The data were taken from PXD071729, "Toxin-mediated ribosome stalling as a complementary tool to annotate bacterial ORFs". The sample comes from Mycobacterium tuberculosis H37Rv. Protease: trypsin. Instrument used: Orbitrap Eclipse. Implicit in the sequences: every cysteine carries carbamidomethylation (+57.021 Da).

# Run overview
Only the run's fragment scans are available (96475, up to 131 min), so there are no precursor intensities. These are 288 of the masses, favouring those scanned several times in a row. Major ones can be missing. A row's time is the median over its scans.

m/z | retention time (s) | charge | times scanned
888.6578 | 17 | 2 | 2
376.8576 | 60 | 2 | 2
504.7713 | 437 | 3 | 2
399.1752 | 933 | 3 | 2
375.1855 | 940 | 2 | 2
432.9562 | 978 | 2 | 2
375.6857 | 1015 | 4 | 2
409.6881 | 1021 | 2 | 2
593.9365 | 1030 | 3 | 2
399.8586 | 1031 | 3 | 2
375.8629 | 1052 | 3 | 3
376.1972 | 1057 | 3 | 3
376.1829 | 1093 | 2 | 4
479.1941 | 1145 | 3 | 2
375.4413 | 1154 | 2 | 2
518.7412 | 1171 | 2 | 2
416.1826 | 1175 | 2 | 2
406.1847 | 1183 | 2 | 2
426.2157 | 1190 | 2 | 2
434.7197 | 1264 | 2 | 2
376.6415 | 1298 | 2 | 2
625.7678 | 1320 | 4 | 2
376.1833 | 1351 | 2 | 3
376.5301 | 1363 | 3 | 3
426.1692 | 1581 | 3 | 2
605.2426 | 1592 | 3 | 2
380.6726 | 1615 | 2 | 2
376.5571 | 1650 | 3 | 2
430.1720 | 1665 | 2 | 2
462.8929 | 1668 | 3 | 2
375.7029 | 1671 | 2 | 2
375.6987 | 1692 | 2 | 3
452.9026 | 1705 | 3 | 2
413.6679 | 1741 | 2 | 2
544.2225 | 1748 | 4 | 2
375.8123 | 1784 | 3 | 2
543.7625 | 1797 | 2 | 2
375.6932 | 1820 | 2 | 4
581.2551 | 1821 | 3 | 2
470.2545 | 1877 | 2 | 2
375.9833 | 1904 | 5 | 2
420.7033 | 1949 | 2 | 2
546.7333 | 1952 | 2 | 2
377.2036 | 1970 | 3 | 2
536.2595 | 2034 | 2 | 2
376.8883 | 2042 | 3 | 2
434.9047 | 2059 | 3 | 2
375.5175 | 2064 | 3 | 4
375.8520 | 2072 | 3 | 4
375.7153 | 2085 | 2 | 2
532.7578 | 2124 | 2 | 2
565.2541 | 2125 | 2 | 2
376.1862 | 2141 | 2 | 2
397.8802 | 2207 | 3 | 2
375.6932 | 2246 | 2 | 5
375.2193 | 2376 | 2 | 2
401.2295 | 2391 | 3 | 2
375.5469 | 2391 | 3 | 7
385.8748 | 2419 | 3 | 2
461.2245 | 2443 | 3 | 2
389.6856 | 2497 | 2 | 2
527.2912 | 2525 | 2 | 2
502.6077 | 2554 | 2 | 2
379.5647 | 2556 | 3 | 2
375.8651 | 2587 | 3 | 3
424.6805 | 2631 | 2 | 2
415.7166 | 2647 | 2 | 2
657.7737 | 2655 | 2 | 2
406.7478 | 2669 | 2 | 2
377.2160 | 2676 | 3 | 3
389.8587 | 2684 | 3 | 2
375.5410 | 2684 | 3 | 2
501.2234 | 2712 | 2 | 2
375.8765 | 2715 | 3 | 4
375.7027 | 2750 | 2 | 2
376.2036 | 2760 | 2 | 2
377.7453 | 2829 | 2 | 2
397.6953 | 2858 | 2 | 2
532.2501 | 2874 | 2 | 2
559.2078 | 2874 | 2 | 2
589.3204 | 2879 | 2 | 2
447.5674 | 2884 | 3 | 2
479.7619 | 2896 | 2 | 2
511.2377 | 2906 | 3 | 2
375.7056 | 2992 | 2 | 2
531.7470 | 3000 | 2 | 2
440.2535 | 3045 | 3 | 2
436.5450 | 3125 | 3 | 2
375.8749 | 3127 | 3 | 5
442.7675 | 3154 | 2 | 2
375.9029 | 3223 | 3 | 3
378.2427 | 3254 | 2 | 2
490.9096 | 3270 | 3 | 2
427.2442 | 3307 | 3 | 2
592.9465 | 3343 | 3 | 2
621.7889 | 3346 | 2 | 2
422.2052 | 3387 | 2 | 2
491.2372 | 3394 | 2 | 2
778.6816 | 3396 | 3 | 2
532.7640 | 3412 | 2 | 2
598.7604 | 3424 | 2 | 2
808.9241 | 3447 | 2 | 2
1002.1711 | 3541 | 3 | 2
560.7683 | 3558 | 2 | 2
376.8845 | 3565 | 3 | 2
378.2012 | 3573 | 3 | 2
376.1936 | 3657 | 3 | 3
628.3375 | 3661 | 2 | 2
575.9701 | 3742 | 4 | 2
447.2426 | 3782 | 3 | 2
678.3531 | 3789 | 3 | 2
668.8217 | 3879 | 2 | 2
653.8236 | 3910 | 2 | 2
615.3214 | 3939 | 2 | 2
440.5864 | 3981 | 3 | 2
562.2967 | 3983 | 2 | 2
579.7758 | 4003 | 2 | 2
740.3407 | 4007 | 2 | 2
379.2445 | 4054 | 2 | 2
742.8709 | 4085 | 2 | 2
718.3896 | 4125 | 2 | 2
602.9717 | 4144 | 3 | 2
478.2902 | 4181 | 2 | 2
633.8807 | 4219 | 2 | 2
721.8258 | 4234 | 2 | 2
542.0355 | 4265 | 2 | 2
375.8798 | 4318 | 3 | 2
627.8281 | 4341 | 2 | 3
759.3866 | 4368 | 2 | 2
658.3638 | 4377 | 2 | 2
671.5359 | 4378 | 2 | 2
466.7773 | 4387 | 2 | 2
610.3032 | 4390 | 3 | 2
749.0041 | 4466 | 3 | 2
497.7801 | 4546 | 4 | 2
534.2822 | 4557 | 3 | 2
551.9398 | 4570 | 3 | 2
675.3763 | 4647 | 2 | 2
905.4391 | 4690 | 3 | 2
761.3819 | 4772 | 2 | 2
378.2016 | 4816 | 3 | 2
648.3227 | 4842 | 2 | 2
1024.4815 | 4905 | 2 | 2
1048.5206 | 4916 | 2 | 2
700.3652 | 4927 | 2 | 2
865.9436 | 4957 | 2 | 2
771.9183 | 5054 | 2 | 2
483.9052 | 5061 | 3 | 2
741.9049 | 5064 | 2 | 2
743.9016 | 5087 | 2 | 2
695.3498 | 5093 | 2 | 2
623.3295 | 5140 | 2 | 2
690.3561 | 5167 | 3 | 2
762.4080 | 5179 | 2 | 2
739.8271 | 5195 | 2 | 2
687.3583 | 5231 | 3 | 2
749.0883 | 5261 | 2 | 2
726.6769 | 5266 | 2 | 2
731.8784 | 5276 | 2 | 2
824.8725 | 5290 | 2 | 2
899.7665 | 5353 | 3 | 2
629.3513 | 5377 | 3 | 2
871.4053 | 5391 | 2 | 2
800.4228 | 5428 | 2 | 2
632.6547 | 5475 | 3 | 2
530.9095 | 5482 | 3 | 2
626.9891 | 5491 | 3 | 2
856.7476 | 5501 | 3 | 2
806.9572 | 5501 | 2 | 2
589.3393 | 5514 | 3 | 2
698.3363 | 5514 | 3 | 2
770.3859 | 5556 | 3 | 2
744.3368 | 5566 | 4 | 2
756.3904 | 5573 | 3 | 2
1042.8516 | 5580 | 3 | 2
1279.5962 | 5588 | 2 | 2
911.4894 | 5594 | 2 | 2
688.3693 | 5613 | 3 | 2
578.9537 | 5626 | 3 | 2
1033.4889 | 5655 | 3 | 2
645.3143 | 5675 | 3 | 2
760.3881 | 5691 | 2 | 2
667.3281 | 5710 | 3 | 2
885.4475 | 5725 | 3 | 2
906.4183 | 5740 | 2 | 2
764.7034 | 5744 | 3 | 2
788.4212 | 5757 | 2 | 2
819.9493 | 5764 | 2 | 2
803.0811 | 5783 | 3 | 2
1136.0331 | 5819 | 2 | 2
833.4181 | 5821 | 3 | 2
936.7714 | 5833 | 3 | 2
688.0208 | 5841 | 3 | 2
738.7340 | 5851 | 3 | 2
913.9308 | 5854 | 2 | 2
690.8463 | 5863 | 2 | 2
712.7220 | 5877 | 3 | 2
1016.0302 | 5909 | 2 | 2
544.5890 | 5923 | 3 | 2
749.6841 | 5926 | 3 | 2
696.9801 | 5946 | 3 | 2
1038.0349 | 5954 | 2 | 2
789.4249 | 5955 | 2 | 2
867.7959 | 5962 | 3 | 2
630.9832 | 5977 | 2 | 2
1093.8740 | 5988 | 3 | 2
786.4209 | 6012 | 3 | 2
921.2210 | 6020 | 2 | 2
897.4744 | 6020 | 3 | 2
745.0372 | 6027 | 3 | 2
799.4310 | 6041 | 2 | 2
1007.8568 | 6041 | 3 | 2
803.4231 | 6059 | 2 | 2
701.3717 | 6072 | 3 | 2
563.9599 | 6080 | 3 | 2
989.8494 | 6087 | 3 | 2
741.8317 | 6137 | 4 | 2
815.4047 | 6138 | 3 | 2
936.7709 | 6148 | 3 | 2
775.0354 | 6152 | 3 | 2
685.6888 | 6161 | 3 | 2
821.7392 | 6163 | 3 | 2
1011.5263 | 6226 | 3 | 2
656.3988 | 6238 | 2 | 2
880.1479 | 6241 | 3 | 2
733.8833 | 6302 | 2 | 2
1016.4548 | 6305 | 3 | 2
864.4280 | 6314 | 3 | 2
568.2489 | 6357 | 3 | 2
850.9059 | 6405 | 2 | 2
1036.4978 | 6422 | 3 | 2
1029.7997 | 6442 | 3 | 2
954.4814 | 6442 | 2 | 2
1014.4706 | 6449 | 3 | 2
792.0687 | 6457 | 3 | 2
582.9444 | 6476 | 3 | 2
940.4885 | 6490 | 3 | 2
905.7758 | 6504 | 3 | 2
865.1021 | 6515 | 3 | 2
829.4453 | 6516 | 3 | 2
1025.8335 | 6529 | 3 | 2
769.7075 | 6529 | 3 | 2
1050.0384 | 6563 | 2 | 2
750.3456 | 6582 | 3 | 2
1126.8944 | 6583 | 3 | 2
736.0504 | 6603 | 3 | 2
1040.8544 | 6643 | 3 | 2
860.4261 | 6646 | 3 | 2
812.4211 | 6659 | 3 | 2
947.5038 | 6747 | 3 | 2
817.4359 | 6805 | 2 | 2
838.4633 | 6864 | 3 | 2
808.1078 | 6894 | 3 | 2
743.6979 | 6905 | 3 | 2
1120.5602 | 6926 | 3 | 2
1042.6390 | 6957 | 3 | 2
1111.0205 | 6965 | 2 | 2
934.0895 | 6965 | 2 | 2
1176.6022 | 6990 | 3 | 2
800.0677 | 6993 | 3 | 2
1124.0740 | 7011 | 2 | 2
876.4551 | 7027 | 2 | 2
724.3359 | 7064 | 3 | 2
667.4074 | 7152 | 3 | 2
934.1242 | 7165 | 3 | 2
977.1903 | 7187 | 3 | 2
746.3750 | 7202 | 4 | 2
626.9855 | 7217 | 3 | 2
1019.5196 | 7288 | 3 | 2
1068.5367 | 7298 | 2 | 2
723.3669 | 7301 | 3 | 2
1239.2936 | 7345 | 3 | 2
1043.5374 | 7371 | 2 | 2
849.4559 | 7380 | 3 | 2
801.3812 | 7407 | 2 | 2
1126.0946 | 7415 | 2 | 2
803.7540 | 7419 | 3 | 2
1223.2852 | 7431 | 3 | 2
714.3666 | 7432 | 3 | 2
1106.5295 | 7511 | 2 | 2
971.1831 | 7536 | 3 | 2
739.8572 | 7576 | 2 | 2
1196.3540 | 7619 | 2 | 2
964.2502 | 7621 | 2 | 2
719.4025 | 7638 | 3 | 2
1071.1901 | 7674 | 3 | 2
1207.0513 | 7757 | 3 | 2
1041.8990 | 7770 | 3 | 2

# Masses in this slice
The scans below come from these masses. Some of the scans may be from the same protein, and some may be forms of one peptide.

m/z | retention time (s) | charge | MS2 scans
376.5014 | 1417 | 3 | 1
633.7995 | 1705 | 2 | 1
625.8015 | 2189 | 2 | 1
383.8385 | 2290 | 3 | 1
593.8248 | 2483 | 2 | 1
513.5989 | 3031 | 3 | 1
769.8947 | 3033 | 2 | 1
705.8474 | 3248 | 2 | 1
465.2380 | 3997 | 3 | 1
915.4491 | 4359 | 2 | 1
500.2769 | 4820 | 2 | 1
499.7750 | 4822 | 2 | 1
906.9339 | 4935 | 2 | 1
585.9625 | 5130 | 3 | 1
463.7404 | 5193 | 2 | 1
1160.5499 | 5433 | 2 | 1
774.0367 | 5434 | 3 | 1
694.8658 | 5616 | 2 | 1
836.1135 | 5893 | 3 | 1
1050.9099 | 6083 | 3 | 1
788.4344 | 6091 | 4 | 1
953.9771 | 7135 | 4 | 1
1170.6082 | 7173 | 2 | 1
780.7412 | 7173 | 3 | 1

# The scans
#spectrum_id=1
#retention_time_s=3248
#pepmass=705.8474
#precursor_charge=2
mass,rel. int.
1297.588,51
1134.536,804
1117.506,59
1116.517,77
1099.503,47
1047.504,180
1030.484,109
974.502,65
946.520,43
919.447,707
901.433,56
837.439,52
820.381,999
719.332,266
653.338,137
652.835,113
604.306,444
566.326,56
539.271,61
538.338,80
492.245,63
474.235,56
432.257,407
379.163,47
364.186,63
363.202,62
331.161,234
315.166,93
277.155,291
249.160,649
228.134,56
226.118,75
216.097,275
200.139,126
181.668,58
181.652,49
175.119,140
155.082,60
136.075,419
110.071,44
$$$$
Candidate sequences:
#1 LYSQVTDGDSGLR [0.99]
From: Proteasome subunit beta (prcB, P9WHT9)
Fragment annotation: y8 = 820.381; y11 = 1134.536; y9 = 919.447; a2 = 249.160; y6 = 604.306; immonium Y = 136.075; y4 = 432.257; b2 = 277.155; int. SQ = 216.097; y7 = 719.332; y10 = 1047.504; y1 = 175.119; int. QV-CO = 200.139; y10-NH3 = 1030.484; int. SQV = 315.166; y11-H2O = 1116.517; b3 = 364.186; b4 = 492.245; y11-NH3 = 1117.506; int. QV = 228.134; y9-H2O = 901.433; b4-H2O = 474.235; int. YSQ = 379.163

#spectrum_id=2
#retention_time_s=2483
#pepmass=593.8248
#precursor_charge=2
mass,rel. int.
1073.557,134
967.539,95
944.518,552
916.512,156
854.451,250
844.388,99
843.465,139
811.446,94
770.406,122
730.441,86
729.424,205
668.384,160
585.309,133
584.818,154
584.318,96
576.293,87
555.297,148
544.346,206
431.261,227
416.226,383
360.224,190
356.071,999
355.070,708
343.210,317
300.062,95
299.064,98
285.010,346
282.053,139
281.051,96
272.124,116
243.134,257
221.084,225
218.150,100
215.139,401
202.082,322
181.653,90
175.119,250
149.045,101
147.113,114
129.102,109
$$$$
Candidate sequences:
#1 IETNGQLAAAAK [0.99]
From: Histone-like protein Rv3852 (hns, I6YHB0)
Fragment annotation: y10 = 944.518; a2 = 215.139; b2 = 243.134; y5 = 431.261; y6 = 544.346; y8 = 729.424; y4 = 360.224; precursor-H2O^2 = 584.818; y9 = 843.465; y11 = 1073.557; precursor-NH3^2 = 585.309; y1 = 147.113; y1-H2O = 129.102; y2 = 218.150

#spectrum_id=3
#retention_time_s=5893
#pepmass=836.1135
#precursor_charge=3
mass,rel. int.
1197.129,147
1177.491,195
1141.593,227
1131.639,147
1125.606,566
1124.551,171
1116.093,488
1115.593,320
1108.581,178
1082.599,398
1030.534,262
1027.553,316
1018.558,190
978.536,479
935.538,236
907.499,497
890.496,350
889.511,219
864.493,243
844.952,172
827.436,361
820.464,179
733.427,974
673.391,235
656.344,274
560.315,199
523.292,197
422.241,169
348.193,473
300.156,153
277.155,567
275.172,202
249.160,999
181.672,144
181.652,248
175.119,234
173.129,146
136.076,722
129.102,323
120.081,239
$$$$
Candidate sequences:
#1 LYAVELEHYEKLEGVPLTFAGK [0.99]
From: Proteasome subunit beta (prcB, P9WHT9)
Fragment annotation: a2 = 249.160; y7 = 733.427; immonium Y = 136.076; b2 = 277.155; y20^2 iso1 = 1116.093; b3 = 348.193; y1-H2O = 129.102; y20^2 = 1115.593; y18^2 = 1030.534; immonium F = 120.081; y9 = 889.511; y3 = 275.172; y5 = 523.292; y10 = 1018.558; y15^2 = 844.952; y4 = 422.241; int. AVE = 300.156; y11 = 1131.639; y21^2 = 1197.129

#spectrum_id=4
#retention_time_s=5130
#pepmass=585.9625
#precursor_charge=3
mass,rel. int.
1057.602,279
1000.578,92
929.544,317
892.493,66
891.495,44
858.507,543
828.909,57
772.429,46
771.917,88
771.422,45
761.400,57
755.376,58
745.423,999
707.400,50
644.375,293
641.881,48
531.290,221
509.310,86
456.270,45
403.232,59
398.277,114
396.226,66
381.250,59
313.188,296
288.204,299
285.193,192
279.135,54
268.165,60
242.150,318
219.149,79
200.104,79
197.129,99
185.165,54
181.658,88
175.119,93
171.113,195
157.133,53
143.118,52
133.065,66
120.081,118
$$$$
Candidate sequences:
#1 VFEGELNEHWTIGPK [0.60]
From: Uncharacterized protein Rv0499 (Rv0499, P9WKT9), if the peptide is right
Fragment annotation: immonium F = 120.081; a2 = 219.149; y13^2 = 755.376; y14^2 = 828.909
Looks chimeric with: LGAALTIQDLR, 2+, precursor 585.85. Ions: b2 = 171.113; y1 = 175.119; b3 = 242.150; y2 = 288.204; b4 = 313.188; y3 = 403.232; y4 = 531.290; y5 = 644.375; y6 = 745.423; y7 = 858.507; y8 = 929.544; y9 = 1000.578; y10 = 1057.602

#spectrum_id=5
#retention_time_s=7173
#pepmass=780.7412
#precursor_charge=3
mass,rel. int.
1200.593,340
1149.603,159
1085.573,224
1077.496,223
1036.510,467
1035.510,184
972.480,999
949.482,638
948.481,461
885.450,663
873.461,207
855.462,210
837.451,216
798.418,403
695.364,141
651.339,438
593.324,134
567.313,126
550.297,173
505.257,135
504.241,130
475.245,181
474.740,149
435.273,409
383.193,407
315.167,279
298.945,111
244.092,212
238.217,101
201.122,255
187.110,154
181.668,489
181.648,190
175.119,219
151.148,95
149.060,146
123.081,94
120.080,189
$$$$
Candidate sequences:
#1 LSINSLSGTPAVDLSSFTDFLR [0.99]
From: Proteasome subunit beta (prcB, P9WHT9)
Fragment annotation: y8 = 972.480; y7 = 885.450; y18-NH3^2 = 948.481; y5 = 651.339; y3 = 435.273; int. PAVD = 383.193; y6 = 798.418; y10 = 1200.593; int. SIN = 315.167; b2 = 201.122; y9 = 1085.573; y1 = 175.119; b9-H2O = 855.462; b9 = 873.461; immonium F = 120.080; y4 = 550.297

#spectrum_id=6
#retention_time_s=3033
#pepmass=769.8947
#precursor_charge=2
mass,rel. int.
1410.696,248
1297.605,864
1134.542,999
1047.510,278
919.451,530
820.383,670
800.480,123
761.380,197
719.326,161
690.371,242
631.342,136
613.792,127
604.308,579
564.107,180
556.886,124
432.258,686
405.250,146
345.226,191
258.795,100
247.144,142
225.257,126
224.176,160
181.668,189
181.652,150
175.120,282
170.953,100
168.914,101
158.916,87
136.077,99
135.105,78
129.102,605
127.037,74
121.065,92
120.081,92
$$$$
Relative to scan 1, this peptide measures about 128.09 Da heavier. Shared peaks include scan 1's y1, y4, y6, y8, y9, y10 and y11. Moved by the same mass: that scan's b2 to 405.250 (b3 here).
Candidate sequences:
#1 KLYSQVTDGDSGLR [0.99]
From: Proteasome subunit beta (prcB, P9WHT9)
Fragment annotation: y11 = 1134.542; y12 = 1297.605; y4 = 432.258; y8 = 820.383; y6 = 604.308; y9 = 919.451; y1 = 175.120; y10 = 1047.510; y13 = 1410.696; precursor-NH3^2 = 761.380; y3 = 345.226; b2-H2O = 224.176; b3 = 405.250; immonium Y = 136.077

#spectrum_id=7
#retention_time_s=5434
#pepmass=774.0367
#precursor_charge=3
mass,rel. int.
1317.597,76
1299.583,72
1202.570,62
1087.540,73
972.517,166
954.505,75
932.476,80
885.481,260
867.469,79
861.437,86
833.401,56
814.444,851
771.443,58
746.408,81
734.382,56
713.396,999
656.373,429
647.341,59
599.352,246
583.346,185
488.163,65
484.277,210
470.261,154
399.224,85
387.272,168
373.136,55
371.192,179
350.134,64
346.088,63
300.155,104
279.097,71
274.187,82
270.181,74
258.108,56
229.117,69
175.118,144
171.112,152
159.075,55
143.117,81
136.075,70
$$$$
Candidate sequences:
#1 VAVEALYDAADDDSATGGPDLVR [0.99]
From: Proteasome subunit beta (prcB, P9WHT9)
Fragment annotation: y7 = 713.396; y8 = 814.444; y6 = 656.373; y9 = 885.481; y5 = 599.352; b6 = 583.346; int. AVEA = 371.192; y3 = 387.272; y10 = 972.517; b5 = 470.261; b2 = 171.112; y1 = 175.118; int. AVE = 300.155; b8 = 861.437; b4 = 399.224; y2 = 274.187; a2 = 143.117; b7 = 746.408; b9 = 932.476; y9-H2O = 867.469; y13 = 1317.597; y10-H2O = 954.505; b3 = 270.181; y11 = 1087.540; y13-H2O = 1299.583; int. YD = 279.097; immonium Y = 136.075; int. VE = 229.117; int. YDA = 350.134; int. DDD = 346.088; y12 = 1202.570; int. DAA = 258.108; int. DAAD = 373.136; int. SA = 159.075

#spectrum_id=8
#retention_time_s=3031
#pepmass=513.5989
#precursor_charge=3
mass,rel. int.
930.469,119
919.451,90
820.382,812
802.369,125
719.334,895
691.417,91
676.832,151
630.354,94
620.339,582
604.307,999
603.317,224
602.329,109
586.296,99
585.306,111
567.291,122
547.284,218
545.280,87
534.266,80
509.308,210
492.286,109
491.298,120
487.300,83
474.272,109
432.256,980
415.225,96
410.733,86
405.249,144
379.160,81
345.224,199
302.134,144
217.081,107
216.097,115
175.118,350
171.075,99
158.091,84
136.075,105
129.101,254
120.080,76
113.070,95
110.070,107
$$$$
Same neutral mass as scan 6, in a different charge state and at about the same time. Recurring here: that scan's b3, y1, y3, y4, y6, y8 and y9.
Candidate sequences:
#1 KLYSQVTDGDSGLR [0.99]
From: Proteasome subunit beta (prcB, P9WHT9)
Fragment annotation: y6 = 604.307; y4 = 432.256; y7 = 719.334; y8 = 820.382; b5 = 620.339; y1 = 175.118; b5-NH3 = 603.317; y5 = 547.284; y3 = 345.224; b3 = 405.249; y8-H2O = 802.369; int. SQ = 216.097; b4 = 492.286; b4-H2O = 474.272; b5-H2O = 602.329; int. TD = 217.081; immonium Y = 136.075; y6-H2O = 586.296; y4-NH3 = 415.225; y9 = 919.451; b7^2 = 410.733; y1-NH3 = 158.091; int. YSQ = 379.160

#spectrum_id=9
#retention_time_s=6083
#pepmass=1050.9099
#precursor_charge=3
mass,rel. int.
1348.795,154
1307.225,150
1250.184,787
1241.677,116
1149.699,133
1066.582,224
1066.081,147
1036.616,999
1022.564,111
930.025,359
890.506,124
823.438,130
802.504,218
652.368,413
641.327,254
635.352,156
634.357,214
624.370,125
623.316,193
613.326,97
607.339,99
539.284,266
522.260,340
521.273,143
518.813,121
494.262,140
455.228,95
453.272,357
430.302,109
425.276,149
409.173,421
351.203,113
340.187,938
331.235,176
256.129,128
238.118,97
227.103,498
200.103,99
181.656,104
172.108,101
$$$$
Candidate sequences:
#1 QAPELLPASISGGAPLAGGDAQLPHGTTIVALK [0.90]
From: Proteasome subunit beta (prcB, P9WHT9)
Fragment annotation: y10 = 1036.616; int. PEL = 340.187; y27^2 = 1250.184; int. PE = 227.103; b4-NH3 = 409.173; b6 = 652.368; y19^2 = 930.025; int. PELL = 453.272; b5-NH3 = 522.260; b5 = 539.284; y23^2 iso1 = 1066.582; y8 = 802.504; b6-H2O = 634.357; y3 = 331.235; y13 = 1348.795; y23^2 = 1066.081; b5-H2O = 521.273; y11 = 1149.699; int. PAS = 256.129; a6 = 624.370; y10^2 = 518.813; y27-NH3^2 = 1241.677; y22^2 = 1022.564; y4 = 430.302; a2 = 172.108; b2 = 200.103; int. PAS-H2O = 238.118

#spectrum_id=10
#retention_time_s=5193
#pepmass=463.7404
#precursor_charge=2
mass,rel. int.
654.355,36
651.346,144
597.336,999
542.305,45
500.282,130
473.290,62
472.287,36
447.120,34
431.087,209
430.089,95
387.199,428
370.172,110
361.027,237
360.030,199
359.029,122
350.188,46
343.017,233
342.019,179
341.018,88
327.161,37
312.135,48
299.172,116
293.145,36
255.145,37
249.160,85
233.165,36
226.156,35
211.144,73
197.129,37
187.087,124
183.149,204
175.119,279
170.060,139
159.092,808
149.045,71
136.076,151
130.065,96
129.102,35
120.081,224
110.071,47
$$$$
Candidate sequences:
#1 (ac)-TWPLPDR [0.99]
From: Proteasome subunit beta (prcB, P9WHT9)
Fragment annotation: y5 = 597.336; immonium W = 159.092; y3 = 387.199; y1 = 175.119; int. PL-CO = 183.149; y4 = 500.282; y5^2 = 299.172; y3-NH3 = 370.172; int. PL = 211.144; b2-H2O = 312.135

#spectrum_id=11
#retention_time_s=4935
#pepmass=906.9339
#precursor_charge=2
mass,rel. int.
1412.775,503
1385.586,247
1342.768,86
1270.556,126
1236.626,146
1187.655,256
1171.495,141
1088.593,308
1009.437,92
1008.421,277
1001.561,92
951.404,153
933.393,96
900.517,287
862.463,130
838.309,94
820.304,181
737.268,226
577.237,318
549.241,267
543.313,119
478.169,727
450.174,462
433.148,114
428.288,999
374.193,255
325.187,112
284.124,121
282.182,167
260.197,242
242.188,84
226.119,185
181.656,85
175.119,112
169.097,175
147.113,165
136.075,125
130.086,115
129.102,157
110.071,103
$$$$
Candidate sequences:
#1 (pyro)-QDNHVCTLGYVDPALK [0.99]
From: Uncharacterized protein Rv1815 (Rv1815, P9WLR9) (or a close relative)
Fragment annotation: y4 = 428.288; b4 = 478.169; a4 = 450.174; b5 = 577.237; b9 = 1008.421; a5 = 549.241; b12 = 1385.586; y2 = 260.197; b6 = 737.268; b7-H2O = 820.304; int. PA = 169.097; int. PAL = 282.182; y1 = 147.113; y1-H2O = 129.102; b8 = 951.404; y11 = 1236.626; b10 = 1171.495; y8 = 862.463; b11 = 1270.556; immonium Y = 136.075; int. DPA = 284.124; y5 = 543.313; y1-NH3 = 130.086; immonium H = 110.071; b8-H2O = 933.393; b7 = 838.309; y2-H2O = 242.188

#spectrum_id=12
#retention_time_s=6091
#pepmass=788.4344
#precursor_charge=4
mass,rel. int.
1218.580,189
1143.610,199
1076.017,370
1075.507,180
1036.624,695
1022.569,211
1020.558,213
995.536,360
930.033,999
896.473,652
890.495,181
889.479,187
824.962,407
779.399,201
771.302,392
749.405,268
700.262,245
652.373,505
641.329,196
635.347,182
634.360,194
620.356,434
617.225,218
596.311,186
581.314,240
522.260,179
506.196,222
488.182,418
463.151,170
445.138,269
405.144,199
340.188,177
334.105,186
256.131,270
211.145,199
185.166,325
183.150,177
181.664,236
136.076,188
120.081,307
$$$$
The same neutral mass as scan 9, at another charge and at about the same time. Recurring here: that scan's b6, y10, y19^2 and y22^2.
Candidate sequences:
#1 QAPELLPASISGGAPLAGGDAQLPHGTTIVALK [0.60]
From: Proteasome subunit beta (prcB, P9WHT9), if the peptide is right
Fragment annotation: y19^2 = 930.033; y10 = 1036.624; b6 = 652.373; y19^3 = 620.356; y17^2 = 824.962; int. PAS = 256.131; y22^2 = 1022.569; b6-H2O = 634.360; b9-H2O = 889.479; b6-NH3 = 635.347; b5-NH3 = 522.260; int. PEL = 340.188

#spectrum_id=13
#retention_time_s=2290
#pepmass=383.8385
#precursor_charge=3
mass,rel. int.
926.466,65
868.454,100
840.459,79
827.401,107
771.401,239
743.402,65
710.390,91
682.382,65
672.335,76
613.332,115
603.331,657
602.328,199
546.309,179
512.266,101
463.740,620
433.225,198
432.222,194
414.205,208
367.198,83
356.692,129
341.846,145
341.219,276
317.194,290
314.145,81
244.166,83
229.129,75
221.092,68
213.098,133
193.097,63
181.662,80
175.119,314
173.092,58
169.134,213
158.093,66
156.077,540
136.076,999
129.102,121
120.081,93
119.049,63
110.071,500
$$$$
Candidate sequences: no peptide assigned

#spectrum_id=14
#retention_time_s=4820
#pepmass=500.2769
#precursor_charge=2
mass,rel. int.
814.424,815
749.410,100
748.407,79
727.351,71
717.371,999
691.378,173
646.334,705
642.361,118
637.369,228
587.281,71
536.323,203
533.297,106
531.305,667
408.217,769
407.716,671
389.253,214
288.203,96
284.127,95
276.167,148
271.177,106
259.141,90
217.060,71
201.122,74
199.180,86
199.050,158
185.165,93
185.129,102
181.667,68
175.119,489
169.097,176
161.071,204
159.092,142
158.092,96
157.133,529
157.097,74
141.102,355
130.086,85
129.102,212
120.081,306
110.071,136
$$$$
Candidate sequences:
#1 ALPADGWLR via the M+1 peak [0.99]
From: Uncharacterized protein Rv0499 (Rv0499, P9WKT9)
Fragment annotation: y6 = 717.371; y7 = 814.424; y7^2 iso1 = 408.217; y5 = 646.334; y7^2 = 407.716; y4 = 531.305; a2 = 157.133; y1 = 175.119; int. PA-CO = 141.102; int. PA = 169.097; immonium W = 159.092; y2-NH3 = 271.177; b2 = 185.129; y1-NH3 = 158.092; y2 = 288.203; int. PAD = 284.127

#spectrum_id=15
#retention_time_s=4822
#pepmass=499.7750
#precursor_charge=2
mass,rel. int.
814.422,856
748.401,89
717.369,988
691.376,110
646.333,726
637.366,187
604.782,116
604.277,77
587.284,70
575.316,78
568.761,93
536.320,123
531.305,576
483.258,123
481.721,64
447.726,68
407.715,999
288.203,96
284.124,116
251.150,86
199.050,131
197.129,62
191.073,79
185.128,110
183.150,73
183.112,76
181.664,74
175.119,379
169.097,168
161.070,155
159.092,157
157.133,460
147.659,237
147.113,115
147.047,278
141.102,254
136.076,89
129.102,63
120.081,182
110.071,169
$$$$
Candidate sequences:
#1 ALPADGWLR [0.99]
From: Uncharacterized protein Rv0499 (Rv0499, P9WKT9)
Fragment annotation: y7^2 = 407.715; y6 = 717.369; y7 = 814.422; y5 = 646.333; y4 = 531.305; a2 = 157.133; y1 = 175.119; int. PA-CO = 141.102; int. PA = 169.097; immonium W = 159.092; int. PAD = 284.124; b2 = 185.128; y2 = 288.203

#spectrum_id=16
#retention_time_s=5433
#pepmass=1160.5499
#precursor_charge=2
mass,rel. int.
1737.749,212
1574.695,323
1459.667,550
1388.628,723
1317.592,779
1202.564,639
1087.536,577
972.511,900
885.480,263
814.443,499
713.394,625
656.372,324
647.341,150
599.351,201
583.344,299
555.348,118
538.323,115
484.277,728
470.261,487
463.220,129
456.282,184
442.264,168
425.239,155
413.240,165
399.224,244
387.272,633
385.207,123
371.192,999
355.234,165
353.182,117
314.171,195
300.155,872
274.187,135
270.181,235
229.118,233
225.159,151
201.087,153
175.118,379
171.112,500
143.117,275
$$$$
The same neutral mass as scan 7, in a different charge state and at about the same time. The peaks in common include that scan's y6, y7, y8, y9, y10, y11, y12 and y13.
Candidate sequences:
#1 VAVEALYDAADDDSATGGPDLVR [0.99]
From: Proteasome subunit beta (prcB, P9WHT9)
Fragment annotation: int. AVEA = 371.192; y10 = 972.511; int. AVE = 300.155; y13 = 1317.592; y14 = 1388.628; y12 = 1202.564; y3 = 387.272; y7 = 713.394; y11 = 1087.536; y15 = 1459.667; b2 = 171.112; y8 = 814.443; b5 = 470.261; y1 = 175.118; y6 = 656.372; y16 = 1574.695; b6 = 583.344; a2 = 143.117; y9 = 885.480; b4 = 399.224; b3 = 270.181; int. VE = 229.118; y17 = 1737.749; y5 = 599.351; int. EAL = 314.171; a5 = 442.264; int. VEAL = 413.240; int. PDLV = 425.239; int. EA = 201.087; y2 = 274.187; int. ALYD = 463.220; a6 = 555.348

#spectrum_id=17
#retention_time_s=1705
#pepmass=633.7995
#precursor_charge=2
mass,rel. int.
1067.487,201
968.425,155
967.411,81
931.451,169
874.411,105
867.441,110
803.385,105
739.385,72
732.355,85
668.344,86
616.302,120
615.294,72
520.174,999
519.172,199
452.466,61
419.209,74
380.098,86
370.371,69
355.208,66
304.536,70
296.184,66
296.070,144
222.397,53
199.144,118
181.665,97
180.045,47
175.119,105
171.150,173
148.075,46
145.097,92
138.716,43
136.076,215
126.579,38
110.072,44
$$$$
Candidate sequences:
#1 TAYGAAGQQPM(ox)R [0.99]
From: Uncharacterized protein Rv0499 (Rv0499, P9WKT9)
Fragment annotation: immonium Y = 136.076; y9 = 931.451; y9-CH4SO = 867.441; y1 = 175.119; y7 = 803.385; y8 = 874.411; a2 = 145.097; y6 = 732.355; y3 = 419.209; y7-CH4SO = 739.385; y3-CH4SO = 355.208

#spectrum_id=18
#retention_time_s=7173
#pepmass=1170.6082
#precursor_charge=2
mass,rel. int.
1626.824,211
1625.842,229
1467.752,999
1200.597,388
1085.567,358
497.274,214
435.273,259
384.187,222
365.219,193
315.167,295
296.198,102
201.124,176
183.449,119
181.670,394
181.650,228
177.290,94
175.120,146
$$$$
Same neutral mass as scan 5, in a different charge state and at about the same time. Shared peaks include that scan's b2, y1, y3, y9 and y10.
Candidate sequences:
#1 LSINSLSGTPAVDLSSFTDFLR [0.90]
From: Proteasome subunit beta (prcB, P9WHT9)
Fragment annotation: y13 = 1467.752; y10 = 1200.597; y9 = 1085.567; int. SIN = 315.167; y3 = 435.273; b5-H2O = 497.274; b2 = 201.124; y1 = 175.120; b3-H2O = 296.198

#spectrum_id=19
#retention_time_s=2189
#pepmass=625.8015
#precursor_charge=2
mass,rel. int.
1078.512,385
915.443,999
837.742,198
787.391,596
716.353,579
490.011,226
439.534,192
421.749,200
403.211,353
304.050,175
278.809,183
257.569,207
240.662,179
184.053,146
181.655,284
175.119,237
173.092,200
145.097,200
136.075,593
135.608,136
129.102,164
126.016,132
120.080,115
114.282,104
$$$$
Relative to scan 17, the neutral mass is about 16.00 Da lighter. Recurring here: that scan's y1. Moved by the same mass: that scan's y3 to 403.211, y6 to 716.353, y7 to 787.391, y9 to 915.443.
Candidate sequences:
#1 TAYGAAGQQPMR [0.99]
From: Uncharacterized protein Rv0499 (Rv0499, P9WKT9)
Fragment annotation: y9 = 915.443; y7 = 787.391; immonium Y = 136.075; y6 = 716.353; y10 = 1078.512; y3 = 403.211; y1 = 175.119; a2 = 145.097; b2 = 173.092

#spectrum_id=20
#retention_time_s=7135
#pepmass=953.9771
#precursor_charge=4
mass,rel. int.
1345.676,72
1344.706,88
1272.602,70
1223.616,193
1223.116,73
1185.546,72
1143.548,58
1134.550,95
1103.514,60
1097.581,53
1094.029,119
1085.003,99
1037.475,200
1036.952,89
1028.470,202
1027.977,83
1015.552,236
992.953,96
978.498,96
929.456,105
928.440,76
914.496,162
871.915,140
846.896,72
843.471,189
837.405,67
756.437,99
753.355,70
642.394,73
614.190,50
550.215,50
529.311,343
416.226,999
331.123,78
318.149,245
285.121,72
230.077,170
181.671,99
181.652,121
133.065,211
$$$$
Candidate sequences:
#1 DNTPSGSTVATHELIADYEAIVLADDVTASNILPSGR [0.90]
From: Uncharacterized protein Rv1815 (Rv1815, P9WLR9) (or a close relative)
Fragment annotation: y4 = 416.226; y5 = 529.311; y10 = 1015.552; b20-NH3^2 = 1028.470; y8 = 843.471; b2 = 230.077; y9 = 914.496; b21-NH3^2 = 1085.003; y7 = 756.437; b19-NH3^2 = 992.953; b22-NH3^2 = 1134.550; b20-H2O^2 = 1027.977; b3 = 331.123; y6 = 642.394; b17-NH3^2 = 846.896

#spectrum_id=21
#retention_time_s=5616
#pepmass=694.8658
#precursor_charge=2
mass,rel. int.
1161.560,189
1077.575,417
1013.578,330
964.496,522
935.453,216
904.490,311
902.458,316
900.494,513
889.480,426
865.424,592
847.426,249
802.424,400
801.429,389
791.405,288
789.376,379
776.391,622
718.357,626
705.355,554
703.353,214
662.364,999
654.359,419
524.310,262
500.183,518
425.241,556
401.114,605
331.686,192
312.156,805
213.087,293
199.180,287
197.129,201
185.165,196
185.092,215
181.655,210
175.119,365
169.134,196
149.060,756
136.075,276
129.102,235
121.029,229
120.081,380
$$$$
Candidate sequences:
#1 DPVLVFPGM(ox)EIR [0.95]
From: Uncharacterized protein Rv1815 (Rv1815, P9WLR9) (or a close relative)
Fragment annotation: b3 = 312.156; y6 = 718.357; y7 = 865.424; b4 = 425.241; y8 = 964.496; y8-CH4SO = 900.494; y6-CH4SO = 654.359; y9 = 1077.575; y7-CH4SO = 801.429; immonium F = 120.081; y1 = 175.119; y9-CH4SO = 1013.578; b2 = 213.087; b5 = 524.310; a2 = 185.092

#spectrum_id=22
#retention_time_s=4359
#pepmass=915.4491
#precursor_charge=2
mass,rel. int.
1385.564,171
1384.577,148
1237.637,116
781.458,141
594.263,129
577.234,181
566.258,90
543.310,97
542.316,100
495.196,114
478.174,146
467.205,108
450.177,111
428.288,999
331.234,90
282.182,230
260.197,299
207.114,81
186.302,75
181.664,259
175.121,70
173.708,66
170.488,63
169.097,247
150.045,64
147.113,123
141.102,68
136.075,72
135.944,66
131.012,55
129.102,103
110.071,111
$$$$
Against scan 11, the neutral mass is about 17.03 Da heavier. Shared peaks include that scan's y1, y2, y4 and y5. Shifted by that mass: scan 11's b4 to 495.196, b5 to 594.263.
Candidate sequences:
#1 QDNHVCTLGYVDPALK [0.90]
From: Uncharacterized protein Rv1815 (Rv1815, P9WLR9) (or a close relative)
Fragment annotation: y4 = 428.288; y2 = 260.197; int. PA = 169.097; int. PAL = 282.182; b5-NH3 = 577.234; b5 = 594.263; y1 = 147.113; b4 = 495.196; immonium H = 110.071; y1-H2O = 129.102; y5 = 543.310; y3 = 331.234; immonium Y = 136.075; int. PA-CO = 141.102

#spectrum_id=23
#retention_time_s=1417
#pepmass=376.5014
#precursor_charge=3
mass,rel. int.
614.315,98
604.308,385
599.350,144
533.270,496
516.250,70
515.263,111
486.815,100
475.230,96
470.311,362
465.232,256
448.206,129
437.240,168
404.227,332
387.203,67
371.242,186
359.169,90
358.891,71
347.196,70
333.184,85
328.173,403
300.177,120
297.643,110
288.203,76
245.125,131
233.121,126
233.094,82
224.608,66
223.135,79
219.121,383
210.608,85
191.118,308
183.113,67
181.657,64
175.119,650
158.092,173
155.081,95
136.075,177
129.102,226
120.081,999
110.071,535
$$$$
Candidate sequences: none found

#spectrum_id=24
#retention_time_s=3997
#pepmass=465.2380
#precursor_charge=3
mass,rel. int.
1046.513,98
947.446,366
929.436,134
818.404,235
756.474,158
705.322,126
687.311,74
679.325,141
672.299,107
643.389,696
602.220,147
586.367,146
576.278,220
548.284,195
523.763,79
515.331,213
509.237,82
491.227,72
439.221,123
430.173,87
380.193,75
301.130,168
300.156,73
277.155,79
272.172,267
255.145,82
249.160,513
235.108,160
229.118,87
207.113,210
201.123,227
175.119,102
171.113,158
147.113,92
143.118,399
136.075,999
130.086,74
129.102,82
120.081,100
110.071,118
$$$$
Candidate sequences:
#1 LYAVELEHYEK [0.99]
From: Proteasome subunit beta (prcB, P9WHT9)
Fragment annotation: immonium Y = 136.075; a2 = 249.160; int. AV-CO = 143.118; y7 = 947.446; y6 = 818.404; int. VE-CO = 201.123; y4 = 576.278; int. YA-CO = 207.113; int. HY = 301.130; int. YA = 235.108; int. AV = 171.113; y7-H2O = 929.436; y5 = 705.322; y3 = 439.221; immonium H = 110.071; y8 = 1046.513; y1 = 147.113; int. EHY = 430.173; int. VE = 229.118; int. ELEH = 509.237; y1-H2O = 129.102; b2 = 277.155; y8^2 = 523.763; int. LEH = 380.193; y5-H2O = 687.311; y1-NH3 = 130.086; int. AVE = 300.156
Looks chimeric with: SSLGAGLGLR, 2+, precursor 465.77. Ions: y1 = 175.119; y5 = 515.331; y6 = 586.367; y7 = 643.389; y8 = 756.474

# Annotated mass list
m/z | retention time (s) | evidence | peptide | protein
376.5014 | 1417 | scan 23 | unlabelled | -
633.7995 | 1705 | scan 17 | TAYGAAGQQPM(ox)R | Rv0499
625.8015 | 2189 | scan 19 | TAYGAAGQQPMR | Rv0499
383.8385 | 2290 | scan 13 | unlabelled | -
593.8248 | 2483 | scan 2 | IETNGQLAAAAK | hns
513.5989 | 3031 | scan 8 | KLYSQVTDGDSGLR | prcB
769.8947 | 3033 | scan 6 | KLYSQVTDGDSGLR | prcB
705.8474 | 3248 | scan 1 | LYSQVTDGDSGLR | prcB
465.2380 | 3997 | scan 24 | LYAVELEHYEK | prcB
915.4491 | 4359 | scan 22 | QDNHVCTLGYVDPALK | Rv1815 (or a close relative)
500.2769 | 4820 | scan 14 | ALPADGWLR via the M+1 peak | Rv0499
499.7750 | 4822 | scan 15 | ALPADGWLR | Rv0499
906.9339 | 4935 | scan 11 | (pyro)-QDNHVCTLGYVDPALK | Rv1815 (or a close relative)
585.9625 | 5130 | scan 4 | VFEGELNEHWTIGPK (uncertain) | Rv0499, if the peptide is right
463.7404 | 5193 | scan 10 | (ac)-TWPLPDR | prcB
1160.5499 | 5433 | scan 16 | VAVEALYDAADDDSATGGPDLVR | prcB
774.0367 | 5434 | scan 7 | VAVEALYDAADDDSATGGPDLVR | prcB
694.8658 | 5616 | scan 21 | DPVLVFPGM(ox)EIR | Rv1815 (or a close relative)
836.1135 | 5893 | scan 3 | LYAVELEHYEKLEGVPLTFAGK | prcB
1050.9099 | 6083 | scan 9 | QAPELLPASISGGAPLAGGDAQLPHGTTIVALK | prcB
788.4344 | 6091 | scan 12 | QAPELLPASISGGAPLAGGDAQLPHGTTIVALK (uncertain) | prcB, if the peptide is right
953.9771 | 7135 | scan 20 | DNTPSGSTVATHELIADYEAIVLADDVTASNILPSGR | Rv1815 (or a close relative)
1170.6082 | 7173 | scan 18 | LSINSLSGTPAVDLSSFTDFLR | prcB
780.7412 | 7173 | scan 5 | LSINSLSGTPAVDLSSFTDFLR | prcB

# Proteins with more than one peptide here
- Scans 1, 3, 5, 6, 7, 8, 9, 10, 16, 18 and 24: 8 peptides of Proteasome subunit beta (prcB, P9WHT9). These scans cover residues 2-30, 32-64, 115-136 and 209-245 of its 291 residues. Scan 12 may belong here too.
- Scans 11, 20, 21 and 22: 3 peptides of Uncharacterized protein Rv1815 (Rv1815, P9WLR9). These scans cover residues 28-55 and 85-121 of its 221 residues. Each could also come from a close relative.
- Scans 14, 15, 17 and 19: 2 peptides of Uncharacterized protein Rv0499 (Rv0499, P9WKT9). These scans cover residues 55-66 and 244-252 of its 291 residues. Scan 4 may belong here too.